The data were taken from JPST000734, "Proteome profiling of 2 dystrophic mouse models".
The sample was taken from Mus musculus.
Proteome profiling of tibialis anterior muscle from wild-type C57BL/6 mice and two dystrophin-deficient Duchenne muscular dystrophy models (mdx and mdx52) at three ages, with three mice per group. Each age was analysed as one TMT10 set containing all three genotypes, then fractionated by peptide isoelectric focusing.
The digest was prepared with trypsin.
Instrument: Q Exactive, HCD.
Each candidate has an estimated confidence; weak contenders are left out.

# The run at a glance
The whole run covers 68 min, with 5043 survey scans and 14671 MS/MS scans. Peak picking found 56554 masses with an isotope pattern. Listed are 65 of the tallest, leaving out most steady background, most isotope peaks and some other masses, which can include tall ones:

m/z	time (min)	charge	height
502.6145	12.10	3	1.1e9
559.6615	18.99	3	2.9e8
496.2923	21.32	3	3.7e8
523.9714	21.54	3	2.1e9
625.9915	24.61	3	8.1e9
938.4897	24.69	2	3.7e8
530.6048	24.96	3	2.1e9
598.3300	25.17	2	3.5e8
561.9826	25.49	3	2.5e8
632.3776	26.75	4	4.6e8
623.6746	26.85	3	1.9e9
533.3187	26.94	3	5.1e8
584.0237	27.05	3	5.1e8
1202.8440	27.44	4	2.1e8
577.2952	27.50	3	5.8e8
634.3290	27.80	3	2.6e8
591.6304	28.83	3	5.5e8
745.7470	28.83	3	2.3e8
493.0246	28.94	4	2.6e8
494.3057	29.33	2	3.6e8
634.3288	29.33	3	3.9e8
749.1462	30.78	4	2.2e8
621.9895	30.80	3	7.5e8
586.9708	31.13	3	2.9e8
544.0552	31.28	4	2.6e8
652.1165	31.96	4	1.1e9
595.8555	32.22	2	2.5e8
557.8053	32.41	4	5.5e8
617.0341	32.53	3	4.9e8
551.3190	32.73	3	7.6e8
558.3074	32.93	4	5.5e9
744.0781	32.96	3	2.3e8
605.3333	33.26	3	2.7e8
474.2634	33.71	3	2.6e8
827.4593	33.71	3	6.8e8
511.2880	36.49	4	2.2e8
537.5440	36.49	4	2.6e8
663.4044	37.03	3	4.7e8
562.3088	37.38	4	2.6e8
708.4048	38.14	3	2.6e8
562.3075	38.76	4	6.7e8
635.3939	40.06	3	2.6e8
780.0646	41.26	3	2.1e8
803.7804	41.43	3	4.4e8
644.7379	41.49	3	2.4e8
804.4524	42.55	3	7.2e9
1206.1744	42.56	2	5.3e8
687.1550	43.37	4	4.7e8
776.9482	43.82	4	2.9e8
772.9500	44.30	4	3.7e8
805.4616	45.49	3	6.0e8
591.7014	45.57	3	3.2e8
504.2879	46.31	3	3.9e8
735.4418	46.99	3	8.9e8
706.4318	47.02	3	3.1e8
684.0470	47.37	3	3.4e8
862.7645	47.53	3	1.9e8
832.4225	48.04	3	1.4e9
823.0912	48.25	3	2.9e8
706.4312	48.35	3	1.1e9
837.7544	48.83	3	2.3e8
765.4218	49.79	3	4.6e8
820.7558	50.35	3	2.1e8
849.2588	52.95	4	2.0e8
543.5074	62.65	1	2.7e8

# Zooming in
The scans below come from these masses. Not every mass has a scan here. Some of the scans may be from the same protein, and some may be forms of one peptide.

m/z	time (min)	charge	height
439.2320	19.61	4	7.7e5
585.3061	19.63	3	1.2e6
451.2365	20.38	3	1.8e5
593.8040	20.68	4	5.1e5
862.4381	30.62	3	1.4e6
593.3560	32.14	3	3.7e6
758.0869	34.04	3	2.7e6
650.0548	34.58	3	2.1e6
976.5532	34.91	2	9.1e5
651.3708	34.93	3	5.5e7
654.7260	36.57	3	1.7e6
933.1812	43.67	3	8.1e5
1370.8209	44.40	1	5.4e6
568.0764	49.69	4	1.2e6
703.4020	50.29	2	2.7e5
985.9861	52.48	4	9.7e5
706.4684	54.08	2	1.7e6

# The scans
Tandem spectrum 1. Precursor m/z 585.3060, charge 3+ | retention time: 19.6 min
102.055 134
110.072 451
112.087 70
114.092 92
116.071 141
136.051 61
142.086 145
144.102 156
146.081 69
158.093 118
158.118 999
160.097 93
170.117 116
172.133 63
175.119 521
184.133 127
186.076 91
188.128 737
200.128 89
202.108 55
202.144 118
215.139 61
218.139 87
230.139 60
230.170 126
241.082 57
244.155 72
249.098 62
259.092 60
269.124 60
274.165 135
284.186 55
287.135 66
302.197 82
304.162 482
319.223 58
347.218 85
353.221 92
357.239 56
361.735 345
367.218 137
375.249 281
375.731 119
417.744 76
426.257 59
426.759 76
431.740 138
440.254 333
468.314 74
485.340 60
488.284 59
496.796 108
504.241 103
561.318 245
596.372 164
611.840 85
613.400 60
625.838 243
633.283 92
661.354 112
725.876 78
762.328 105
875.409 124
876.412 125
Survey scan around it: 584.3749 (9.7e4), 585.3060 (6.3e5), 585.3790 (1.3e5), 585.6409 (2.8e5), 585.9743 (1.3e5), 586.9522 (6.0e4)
Annotation:
102.055 → imm(E)
110.072 → imm(H)
112.087 → imm(R-NH3)
158.093 → y1-NH3+
175.119 → y1+
230.170 → intact tag
241.082 → EE-H2O internal
259.092 → EE internal
287.135 → y2-NH3+
304.162 → y2+
367.218 → b4-NH3++
375.731 → b4++
431.740 → b5-NH3++
440.254 → b5++
468.314 → b2-NH3+
485.340 → b2+
488.284 → b6-NH3++
496.796 → b6++
504.241 → y4+
561.318 → b7++
596.372 → b3-NH3+
613.400 → b3+
625.838 → b8++
633.283 → y5+
661.354 → b9++
725.876 → b10++
762.328 → y6+
875.409 → y7+
876.412 → y7+ isotope
Putative IDs: {"[TMT6plex]-RVQHELEEAEER": 0.99}
Protein: a variant or close relative of Myosin-4 (Myh4, Q5SX39)

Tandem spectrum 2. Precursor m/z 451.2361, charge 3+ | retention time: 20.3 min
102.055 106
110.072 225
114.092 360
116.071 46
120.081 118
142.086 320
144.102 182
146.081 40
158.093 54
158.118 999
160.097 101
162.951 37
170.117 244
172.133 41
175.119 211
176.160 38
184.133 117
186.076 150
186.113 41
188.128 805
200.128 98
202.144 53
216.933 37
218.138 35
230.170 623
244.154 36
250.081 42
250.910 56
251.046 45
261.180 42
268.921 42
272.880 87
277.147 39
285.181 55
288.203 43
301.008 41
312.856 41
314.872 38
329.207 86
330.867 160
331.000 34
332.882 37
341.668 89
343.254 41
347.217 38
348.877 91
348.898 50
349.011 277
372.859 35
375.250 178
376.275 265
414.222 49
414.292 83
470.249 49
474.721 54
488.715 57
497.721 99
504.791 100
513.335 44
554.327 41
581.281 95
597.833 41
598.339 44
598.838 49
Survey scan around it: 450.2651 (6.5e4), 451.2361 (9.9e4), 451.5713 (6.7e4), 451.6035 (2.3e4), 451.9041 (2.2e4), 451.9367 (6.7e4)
Annotation:
102.055 → imm(E)
110.072 → imm(H)
230.170 → intact tag
343.254 → b1+
376.275 → y1+
414.292 → b2+
488.715 → b6++
513.335 → y2+
581.281 → b3+
Putative IDs: {"[TMT6plex]-LAEEEHK[TMT6plex] and a calcium ion in place of two protons (+37.947 Da), position not fixed by the fragments": 0.40}
Protein: Peptidyl-prolyl cis-trans isomerase FKBP4 (Fkbp4, P30416), if the peptide is right

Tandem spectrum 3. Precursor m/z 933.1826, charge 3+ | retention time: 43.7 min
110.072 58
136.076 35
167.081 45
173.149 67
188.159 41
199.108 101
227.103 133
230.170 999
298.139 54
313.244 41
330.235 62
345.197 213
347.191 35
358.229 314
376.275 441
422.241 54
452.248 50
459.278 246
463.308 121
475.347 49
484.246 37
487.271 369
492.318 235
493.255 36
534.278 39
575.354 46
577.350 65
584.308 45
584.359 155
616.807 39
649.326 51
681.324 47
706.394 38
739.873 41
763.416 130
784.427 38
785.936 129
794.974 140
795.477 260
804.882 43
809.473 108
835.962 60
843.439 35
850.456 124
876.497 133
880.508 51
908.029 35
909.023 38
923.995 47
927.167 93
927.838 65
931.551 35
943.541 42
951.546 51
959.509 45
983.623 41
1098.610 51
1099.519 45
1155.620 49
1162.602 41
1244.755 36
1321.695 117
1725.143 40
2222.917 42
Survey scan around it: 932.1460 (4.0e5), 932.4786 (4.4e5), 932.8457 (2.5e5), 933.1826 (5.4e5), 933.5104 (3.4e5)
Annotation:
136.076 → imm(Y)
230.170 → intact tag
330.235 → a1+
358.229 → b1+
376.275 → y1+
459.278 → a2+
475.347 → y2+
487.271 → b2+
809.473 → y5+
880.508 → y6+
927.167 → p-NH3+++
951.546 → y7+
1098.610 → y8+
1099.519 → b8+
1155.620 → y17++
Putative IDs: {"[TMT6plex]-QEPGSNQEIK[TMT6plex]EFAAGYNVK[TMT6plex] at M+1": 0.85}
Protein: Phospholipid hydroperoxide glutathione peroxidase GPX4 (Gpx4, O70325)

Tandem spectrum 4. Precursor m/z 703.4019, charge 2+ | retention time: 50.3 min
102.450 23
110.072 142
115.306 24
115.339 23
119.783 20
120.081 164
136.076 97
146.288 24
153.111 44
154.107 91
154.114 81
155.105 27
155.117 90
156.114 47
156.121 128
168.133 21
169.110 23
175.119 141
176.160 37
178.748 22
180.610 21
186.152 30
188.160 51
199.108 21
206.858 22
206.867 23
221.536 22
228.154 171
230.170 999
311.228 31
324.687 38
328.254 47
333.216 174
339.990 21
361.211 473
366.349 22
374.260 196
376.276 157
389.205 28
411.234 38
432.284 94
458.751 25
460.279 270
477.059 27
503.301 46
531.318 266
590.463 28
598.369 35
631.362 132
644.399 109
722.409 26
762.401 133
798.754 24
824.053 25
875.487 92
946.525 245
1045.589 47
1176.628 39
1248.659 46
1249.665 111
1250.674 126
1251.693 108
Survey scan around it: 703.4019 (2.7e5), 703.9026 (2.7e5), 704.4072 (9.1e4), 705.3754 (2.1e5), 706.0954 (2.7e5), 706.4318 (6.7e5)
Annotation:
230.170 → intact tag
333.216 → a1+
361.211 → b1+
376.276 → y1+
432.284 → a2+
460.279 → b2+
531.318 → b3+
644.399 → b4+
762.401 → y4+
875.487 → y5+
946.525 → y6+
1045.589 → y7+
Putative IDs: {"[TMT6plex]-MVALM[Oxidation]QE[Dehydrated]K[TMT6plex]": 0.90}
Protein: Myosin-4 (Myh4, Q5SX39) (or a close relative)

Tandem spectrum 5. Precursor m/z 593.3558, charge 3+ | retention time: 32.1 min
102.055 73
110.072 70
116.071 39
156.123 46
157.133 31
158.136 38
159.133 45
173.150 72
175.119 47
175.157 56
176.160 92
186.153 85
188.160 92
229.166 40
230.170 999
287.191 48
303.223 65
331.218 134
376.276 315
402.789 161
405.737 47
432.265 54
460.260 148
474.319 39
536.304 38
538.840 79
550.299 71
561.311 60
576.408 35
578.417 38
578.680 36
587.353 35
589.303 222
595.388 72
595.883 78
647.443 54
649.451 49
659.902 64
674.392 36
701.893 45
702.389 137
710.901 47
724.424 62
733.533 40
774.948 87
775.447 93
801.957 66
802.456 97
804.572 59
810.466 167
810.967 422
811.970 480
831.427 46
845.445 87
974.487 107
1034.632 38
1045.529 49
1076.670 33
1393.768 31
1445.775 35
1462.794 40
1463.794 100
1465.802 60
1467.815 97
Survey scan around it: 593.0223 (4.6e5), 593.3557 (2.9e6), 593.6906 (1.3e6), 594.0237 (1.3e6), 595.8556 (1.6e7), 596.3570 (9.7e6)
Annotation: none
Putative IDs: unknown

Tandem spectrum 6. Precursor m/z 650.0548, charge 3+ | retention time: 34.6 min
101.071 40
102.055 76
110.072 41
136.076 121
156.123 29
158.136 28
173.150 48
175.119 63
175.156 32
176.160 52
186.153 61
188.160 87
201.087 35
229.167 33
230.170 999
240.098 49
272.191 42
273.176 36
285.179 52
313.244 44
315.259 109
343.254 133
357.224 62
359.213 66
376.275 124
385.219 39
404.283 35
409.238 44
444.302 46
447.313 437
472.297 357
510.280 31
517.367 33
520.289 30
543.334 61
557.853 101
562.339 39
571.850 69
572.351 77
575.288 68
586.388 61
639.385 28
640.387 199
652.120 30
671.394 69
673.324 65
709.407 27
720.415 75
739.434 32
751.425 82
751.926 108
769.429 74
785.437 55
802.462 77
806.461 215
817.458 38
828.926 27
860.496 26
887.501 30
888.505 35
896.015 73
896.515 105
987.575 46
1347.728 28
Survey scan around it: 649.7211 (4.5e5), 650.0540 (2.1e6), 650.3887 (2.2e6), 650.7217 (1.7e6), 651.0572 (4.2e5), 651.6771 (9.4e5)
Annotation:
101.071 → imm(Q)
102.055 → imm(E)
230.170 → intact tag
315.259 → a1+
343.254 → b1+
376.275 → y1+
444.302 → a2+
447.313 → y2+
472.297 → b2+
543.334 → b3+
562.339 → y3+
571.850 → b6++
572.351 → b6++ isotope
639.385 → y7++
671.394 → b4+
709.407 → y4+
751.425 → b9++
751.926 → b9++ isotope
785.437 → b5+
806.461 → y5+
Putative IDs: {"[TMT6plex]-IEAQNK[TMT6plex]PFDAK[TMT6plex]": 0.99}
Protein: Myosin-4 (Myh4, Q5SX39) (or a close relative)

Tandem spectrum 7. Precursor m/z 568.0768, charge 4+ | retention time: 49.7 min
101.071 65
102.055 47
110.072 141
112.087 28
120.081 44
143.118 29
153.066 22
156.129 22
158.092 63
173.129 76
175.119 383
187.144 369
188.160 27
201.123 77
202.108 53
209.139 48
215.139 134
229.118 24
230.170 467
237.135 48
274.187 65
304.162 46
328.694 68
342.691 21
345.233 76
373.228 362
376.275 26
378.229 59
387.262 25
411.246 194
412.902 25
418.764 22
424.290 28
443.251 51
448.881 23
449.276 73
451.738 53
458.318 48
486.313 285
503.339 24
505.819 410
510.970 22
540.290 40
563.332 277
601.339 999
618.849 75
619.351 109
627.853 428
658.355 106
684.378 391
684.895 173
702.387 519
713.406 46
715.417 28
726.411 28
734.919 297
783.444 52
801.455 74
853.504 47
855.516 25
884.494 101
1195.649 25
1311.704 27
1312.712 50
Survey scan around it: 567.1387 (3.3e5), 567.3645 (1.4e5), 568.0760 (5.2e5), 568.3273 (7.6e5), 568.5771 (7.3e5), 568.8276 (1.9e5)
Annotation:
102.055 → imm(E)
110.072 → imm(H)
112.087 → imm(R-NH3)
158.092 → y1-NH3+
173.129 → TV-CO internal
175.119 → y1+
187.144 → TL-CO internal
201.123 → TV internal
209.139 → HV-CO internal
215.139 → TL internal
229.118 → LD internal
230.170 → intact tag
237.135 → HV internal
274.187 → y2+
345.233 → a1+
373.228 → b1+
411.246 → y3+
443.251 → VTLE internal
449.276 → y5++
458.318 → a2+
486.313 → b2+
505.819 → y6++
540.290 → y4+
563.332 → y7++
601.339 → b3+
618.849 → y8-H2O++
619.351 → y8-H2O++ isotope
627.853 → y8++
684.378 → b4-H2O+
702.387 → b4+
715.417 → EDIK[TMT6plex] internal
726.411 → y10-NH3++
734.919 → y10++
783.444 → b5-H2O+
801.455 → b5+
884.494 → b6-H2O+
Putative IDs: {"[TMT6plex]-E[Methyl]LDTVTLEDIK[TMT6plex]EHVR": 0.90}
Protein: 26S proteasome non-ATPase regulatory subunit 3 (Psmd3, P14685)

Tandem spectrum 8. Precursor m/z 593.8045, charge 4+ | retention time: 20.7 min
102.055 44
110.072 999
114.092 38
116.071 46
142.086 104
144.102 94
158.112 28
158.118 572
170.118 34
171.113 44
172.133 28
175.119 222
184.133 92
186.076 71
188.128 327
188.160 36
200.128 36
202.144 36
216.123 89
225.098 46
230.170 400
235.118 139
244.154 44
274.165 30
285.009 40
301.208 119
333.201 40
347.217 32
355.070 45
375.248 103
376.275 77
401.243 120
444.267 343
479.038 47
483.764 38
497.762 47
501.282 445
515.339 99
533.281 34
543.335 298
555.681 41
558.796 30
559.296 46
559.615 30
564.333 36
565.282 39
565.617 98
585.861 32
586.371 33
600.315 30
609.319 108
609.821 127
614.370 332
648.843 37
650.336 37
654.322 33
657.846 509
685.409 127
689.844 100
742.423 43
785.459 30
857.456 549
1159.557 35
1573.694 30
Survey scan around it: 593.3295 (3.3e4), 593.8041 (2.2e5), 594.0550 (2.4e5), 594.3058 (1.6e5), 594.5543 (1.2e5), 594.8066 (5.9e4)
Annotation:
102.055 → imm(E)
110.072 → imm(H)
171.113 → VA internal
175.119 → y1+
230.170 → intact tag
235.118 → HP internal
301.208 → b1+
444.267 → b2+
497.762 → b8++
501.282 → y7-CH4SO++
515.339 → a3+
533.281 → y7++
543.335 → b3+
614.370 → b4+
654.322 → b11++
685.409 → b5+
689.844 → b12++
742.423 → b6+
857.456 → b7+
Putative IDs: {"[TMT6plex]-AE[Methyl]VAAGDHPTDAEM[Oxidation]K[TMT6plex]GER": 0.90}
Protein: Peptidyl-prolyl cis-trans isomerase FKBP4 (Fkbp4, P30416)

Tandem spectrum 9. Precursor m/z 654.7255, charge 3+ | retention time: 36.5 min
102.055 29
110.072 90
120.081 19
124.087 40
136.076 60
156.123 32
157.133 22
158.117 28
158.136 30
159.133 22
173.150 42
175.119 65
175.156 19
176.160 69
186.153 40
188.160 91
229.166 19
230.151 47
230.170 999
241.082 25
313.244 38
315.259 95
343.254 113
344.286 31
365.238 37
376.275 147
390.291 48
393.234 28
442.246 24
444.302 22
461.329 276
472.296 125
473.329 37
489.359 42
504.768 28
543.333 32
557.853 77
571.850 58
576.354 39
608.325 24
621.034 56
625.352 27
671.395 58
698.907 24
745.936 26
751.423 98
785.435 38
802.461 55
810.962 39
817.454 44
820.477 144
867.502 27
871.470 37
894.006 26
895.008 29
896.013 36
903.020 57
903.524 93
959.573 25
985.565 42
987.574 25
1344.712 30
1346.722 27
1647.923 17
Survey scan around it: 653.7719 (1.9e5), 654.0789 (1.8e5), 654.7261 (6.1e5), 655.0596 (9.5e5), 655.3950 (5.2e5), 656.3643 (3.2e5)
Annotation: none
Putative IDs: none found

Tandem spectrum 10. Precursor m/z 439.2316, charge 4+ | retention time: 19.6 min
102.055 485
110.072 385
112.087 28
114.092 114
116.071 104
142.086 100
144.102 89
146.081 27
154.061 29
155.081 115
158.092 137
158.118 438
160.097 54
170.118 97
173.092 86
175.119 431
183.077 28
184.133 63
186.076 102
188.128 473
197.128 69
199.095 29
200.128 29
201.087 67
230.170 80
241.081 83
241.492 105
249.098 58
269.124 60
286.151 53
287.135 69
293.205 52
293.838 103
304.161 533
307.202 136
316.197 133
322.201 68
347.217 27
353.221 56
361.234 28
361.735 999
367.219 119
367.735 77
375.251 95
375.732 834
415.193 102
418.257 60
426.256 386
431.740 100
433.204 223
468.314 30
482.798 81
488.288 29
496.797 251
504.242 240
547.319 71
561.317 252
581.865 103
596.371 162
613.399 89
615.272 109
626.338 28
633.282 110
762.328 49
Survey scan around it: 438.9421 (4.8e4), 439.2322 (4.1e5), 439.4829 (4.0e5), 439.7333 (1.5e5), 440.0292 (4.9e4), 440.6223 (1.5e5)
Same neutral mass as scan 1, in a different charge state and at about the same time. Shared peaks include scan 1's b4++, b6++, b7++, y1+, y2+, y4+, y5+ and y6+.
Annotation:
102.055 → imm(E)
110.072 → imm(H)
112.087 → imm(R-NH3)
158.092 → y1-NH3+
173.092 → EA-CO internal
175.119 → y1+
183.077 → EA-H2O internal
201.087 → EA internal
230.170 → intact tag
286.151 → y2-H2O+
287.135 → y2-NH3+
293.838 → b5+++
304.161 → y2+
307.202 → b3++
367.219 → b4-NH3++
375.732 → b4++
415.193 → y3-H2O+
431.740 → b5-NH3++
433.204 → y3+
468.314 → b2-NH3+
496.797 → b6++
504.242 → y4+
561.317 → b7++
596.371 → b3-NH3+
613.399 → b3+
615.272 → y5-H2O+
633.282 → y5+
762.328 → y6+
Putative IDs: {"[TMT6plex]-RVQHELEEAEER": 0.99}
Protein: a variant or close relative of Myosin-4 (Myh4, Q5SX39)

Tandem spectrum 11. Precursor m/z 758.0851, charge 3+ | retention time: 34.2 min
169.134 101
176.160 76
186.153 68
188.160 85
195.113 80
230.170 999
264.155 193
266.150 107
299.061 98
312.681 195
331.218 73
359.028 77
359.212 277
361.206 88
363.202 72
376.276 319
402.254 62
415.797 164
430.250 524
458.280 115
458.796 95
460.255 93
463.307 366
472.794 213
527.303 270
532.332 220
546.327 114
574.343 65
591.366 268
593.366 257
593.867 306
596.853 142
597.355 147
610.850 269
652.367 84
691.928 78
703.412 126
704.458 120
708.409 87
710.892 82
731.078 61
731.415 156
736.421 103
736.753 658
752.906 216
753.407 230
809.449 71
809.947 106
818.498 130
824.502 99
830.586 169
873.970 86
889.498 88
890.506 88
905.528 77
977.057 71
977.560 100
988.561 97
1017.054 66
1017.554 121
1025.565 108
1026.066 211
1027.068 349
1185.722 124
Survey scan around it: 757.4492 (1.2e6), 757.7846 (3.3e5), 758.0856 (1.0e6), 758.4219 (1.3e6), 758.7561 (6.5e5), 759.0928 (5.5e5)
Annotation:
230.170 → intact tag
376.276 → y1+
458.280 → b1+
463.307 → y2+
472.794 → b3++
546.327 → b4++
574.343 → y3-NH3+
591.366 → y3+
610.850 → b5++
704.458 → y4+
736.753 → p-CH4SO+++
818.498 → y5+
905.528 → y6+
988.561 → y7-CH4SO+
Putative IDs: {"[TMT6plex]-K[Succinyl]K[TMT6plex]EFEM[Oxidation]SNLQSK[TMT6plex]": 0.90}
Protein: Myosin-4 (Myh4, Q5SX39) (or a close relative)

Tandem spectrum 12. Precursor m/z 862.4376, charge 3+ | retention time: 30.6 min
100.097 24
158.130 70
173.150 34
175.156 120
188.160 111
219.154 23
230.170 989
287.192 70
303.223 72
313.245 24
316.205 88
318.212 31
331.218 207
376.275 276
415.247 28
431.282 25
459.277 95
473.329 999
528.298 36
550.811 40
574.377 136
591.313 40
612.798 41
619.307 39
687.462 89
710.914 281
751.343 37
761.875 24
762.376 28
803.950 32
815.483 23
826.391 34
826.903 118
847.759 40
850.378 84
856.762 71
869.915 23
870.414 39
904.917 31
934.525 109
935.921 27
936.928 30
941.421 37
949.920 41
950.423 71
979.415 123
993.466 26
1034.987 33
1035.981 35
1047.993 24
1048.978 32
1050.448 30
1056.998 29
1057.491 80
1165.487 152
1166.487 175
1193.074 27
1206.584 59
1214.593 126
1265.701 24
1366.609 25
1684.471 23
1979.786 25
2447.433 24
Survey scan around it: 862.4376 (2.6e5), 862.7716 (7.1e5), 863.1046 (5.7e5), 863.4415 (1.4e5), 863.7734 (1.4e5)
Annotation:
230.170 → intact tag
303.223 → a1+
331.218 → b1+
376.275 → y1+
415.247 → y5-H2O++
431.282 → a2+
459.277 → b2+
473.329 → y2+
574.377 → y3+
591.313 → a3+
619.307 → b3+
687.462 → y4+
710.914 → y8++
761.875 → b9++
762.376 → b9++ isotope
803.950 → y10++
826.391 → b10++
850.378 → b5+
856.762 → p-NH3+++
869.915 → b11++
870.414 → b11++ isotope
934.525 → y6+
941.421 → b12-NH3++
949.920 → b12++
950.423 → b12++ isotope
979.415 → b6+
1047.993 → b14-H2O++
1050.448 → b7+
1056.998 → b14++
1165.487 → b8+
1166.487 → b8+ isotope
Putative IDs: {"[TMT6plex]-TQC[Carbamidomethyl]C[Carbamidomethyl]AEADK[TMT6plex]ESC[Carbamidomethyl]LTPK[TMT6plex]": 0.99}
Protein: Albumin (Alb, P07724)

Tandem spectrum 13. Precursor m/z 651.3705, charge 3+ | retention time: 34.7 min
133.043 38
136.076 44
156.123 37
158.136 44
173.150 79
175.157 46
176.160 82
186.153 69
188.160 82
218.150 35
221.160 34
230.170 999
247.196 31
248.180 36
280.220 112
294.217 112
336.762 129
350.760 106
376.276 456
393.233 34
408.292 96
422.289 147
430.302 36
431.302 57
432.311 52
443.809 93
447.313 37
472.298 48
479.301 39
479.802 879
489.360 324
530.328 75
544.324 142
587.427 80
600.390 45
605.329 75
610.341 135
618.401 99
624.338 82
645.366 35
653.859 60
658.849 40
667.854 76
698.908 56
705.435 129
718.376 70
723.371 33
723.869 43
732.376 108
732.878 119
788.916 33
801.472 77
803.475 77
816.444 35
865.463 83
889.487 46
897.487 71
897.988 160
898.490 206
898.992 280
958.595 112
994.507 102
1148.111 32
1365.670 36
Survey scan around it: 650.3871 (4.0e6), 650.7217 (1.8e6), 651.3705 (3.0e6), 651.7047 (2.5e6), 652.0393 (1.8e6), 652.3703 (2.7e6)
Annotation:
133.043 → imm(C(cam))
230.170 → intact tag
294.217 → b1++
350.760 → b2++
376.276 → y1+
422.289 → b3++
479.802 → b4++
489.360 → y2+
544.324 → b5++
587.427 → b1+
600.390 → y3-H2O+
618.401 → y3+
624.338 → b6++
645.366 → p-H2O+++
658.849 → b7-H2O++
667.854 → b7++
705.435 → y4+
723.371 → b8-H2O++
723.869 → b8-NH3++
732.376 → b8++
732.878 → b8++ isotope
788.916 → b9++
865.463 → y5+
958.595 → b4+
994.507 → y6+
1365.670 → y9+
Putative IDs: {"[TMT6plex]-K[TMT6plex]LE[Methyl]DEC[Carbamidomethyl]SELK[TMT6plex]": 0.90}
Protein: Myosin-4 (Myh4, Q5SX39) (or a close relative)

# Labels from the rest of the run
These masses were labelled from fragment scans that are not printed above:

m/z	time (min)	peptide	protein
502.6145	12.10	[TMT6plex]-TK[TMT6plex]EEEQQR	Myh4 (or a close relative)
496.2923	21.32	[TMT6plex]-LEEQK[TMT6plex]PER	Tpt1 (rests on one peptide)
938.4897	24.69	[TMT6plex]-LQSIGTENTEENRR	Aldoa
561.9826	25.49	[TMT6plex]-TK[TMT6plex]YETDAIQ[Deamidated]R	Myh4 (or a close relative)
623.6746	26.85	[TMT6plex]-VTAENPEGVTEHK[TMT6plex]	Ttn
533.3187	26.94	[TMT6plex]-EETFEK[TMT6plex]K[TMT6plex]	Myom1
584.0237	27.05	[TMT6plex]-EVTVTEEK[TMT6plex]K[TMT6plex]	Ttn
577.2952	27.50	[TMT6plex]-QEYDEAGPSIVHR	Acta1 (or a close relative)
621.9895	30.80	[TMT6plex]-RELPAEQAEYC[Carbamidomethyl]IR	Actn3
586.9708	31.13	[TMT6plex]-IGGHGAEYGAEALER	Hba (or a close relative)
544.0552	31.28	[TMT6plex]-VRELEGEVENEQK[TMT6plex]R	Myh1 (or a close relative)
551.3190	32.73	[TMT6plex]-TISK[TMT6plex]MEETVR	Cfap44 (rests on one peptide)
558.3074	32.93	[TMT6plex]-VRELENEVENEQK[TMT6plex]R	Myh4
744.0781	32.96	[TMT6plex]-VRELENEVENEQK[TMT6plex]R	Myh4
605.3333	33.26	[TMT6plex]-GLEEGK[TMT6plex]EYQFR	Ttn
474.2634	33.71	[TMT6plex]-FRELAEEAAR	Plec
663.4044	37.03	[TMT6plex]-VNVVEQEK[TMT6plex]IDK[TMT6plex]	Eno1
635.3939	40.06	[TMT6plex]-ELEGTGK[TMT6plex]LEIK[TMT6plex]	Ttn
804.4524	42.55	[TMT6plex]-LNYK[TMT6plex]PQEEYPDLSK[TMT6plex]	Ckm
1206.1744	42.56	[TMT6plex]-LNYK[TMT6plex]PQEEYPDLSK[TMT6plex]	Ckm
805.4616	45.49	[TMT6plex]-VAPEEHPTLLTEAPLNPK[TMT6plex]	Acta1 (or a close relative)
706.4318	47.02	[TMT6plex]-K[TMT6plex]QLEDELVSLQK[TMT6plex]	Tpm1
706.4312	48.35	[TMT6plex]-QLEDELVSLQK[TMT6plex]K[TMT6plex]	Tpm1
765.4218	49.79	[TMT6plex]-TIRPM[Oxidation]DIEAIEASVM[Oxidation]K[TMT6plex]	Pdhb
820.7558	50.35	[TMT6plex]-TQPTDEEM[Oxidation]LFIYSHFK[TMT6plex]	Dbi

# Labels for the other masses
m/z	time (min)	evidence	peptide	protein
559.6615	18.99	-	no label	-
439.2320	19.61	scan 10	[TMT6plex]-RVQHELEEAEER	a variant or close relative of Myh4
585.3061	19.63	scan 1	[TMT6plex]-RVQHELEEAEER	a variant or close relative of Myh4
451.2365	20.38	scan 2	[TMT6plex]-LAEEEHK[TMT6plex] + a calcium ion in place of two protons (+37.947 Da) (site open) (only a guess)	Fkbp4, if the peptide is right
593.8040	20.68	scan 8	[TMT6plex]-AE[Methyl]VAAGDHPTDAEM[Oxidation]K[TMT6plex]GER	Fkbp4
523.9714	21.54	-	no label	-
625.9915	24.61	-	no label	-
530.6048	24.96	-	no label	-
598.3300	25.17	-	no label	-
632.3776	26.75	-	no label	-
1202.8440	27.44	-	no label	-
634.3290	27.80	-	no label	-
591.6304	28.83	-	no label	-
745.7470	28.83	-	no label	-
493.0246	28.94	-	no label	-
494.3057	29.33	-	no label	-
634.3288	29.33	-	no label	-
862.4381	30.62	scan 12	[TMT6plex]-TQC[Carbamidomethyl]C[Carbamidomethyl]AEADK[TMT6plex]ESC[Carbamidomethyl]LTPK[TMT6plex]	Alb
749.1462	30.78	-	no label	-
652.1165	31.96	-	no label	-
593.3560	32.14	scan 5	no label	-
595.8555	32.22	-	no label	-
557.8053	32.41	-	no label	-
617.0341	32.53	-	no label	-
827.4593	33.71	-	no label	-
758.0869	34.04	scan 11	[TMT6plex]-K[Succinyl]K[TMT6plex]EFEM[Oxidation]SNLQSK[TMT6plex]	Myh4 (or a close relative)
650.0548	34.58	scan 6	[TMT6plex]-IEAQNK[TMT6plex]PFDAK[TMT6plex]	Myh4 (or a close relative)
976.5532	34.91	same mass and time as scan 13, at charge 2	[TMT6plex]-K[TMT6plex]LE[Methyl]DEC[Carbamidomethyl]SELK[TMT6plex]	Myh4 (or a close relative)
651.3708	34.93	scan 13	[TMT6plex]-K[TMT6plex]LE[Methyl]DEC[Carbamidomethyl]SELK[TMT6plex]	Myh4 (or a close relative)
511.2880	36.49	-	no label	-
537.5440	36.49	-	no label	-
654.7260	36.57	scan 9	no label	-
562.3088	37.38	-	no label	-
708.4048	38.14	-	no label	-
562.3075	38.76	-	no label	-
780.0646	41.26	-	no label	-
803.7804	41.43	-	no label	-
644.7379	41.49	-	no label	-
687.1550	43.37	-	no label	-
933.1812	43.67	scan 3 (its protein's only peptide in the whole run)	[TMT6plex]-QEPGSNQEIK[TMT6plex]EFAAGYNVK[TMT6plex] at M+1	Gpx4 (rests on one peptide)
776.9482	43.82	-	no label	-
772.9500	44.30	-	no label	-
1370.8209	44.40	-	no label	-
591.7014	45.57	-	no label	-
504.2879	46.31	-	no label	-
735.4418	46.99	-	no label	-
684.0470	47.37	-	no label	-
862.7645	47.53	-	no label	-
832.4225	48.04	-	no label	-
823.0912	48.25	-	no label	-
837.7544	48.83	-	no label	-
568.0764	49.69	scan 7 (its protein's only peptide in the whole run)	[TMT6plex]-E[Methyl]LDTVTLEDIK[TMT6plex]EHVR	Psmd3 (rests on one peptide)
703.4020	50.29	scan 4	[TMT6plex]-MVALM[Oxidation]QE[Dehydrated]K[TMT6plex]	Myh4 (or a close relative)
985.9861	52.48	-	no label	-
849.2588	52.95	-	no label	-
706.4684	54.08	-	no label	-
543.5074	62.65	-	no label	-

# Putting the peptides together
- Scans 1, 4, 6, 10, 11 and 13: 5 peptides of Myosin-4 (Myh4, Q5SX39) or of its close relatives.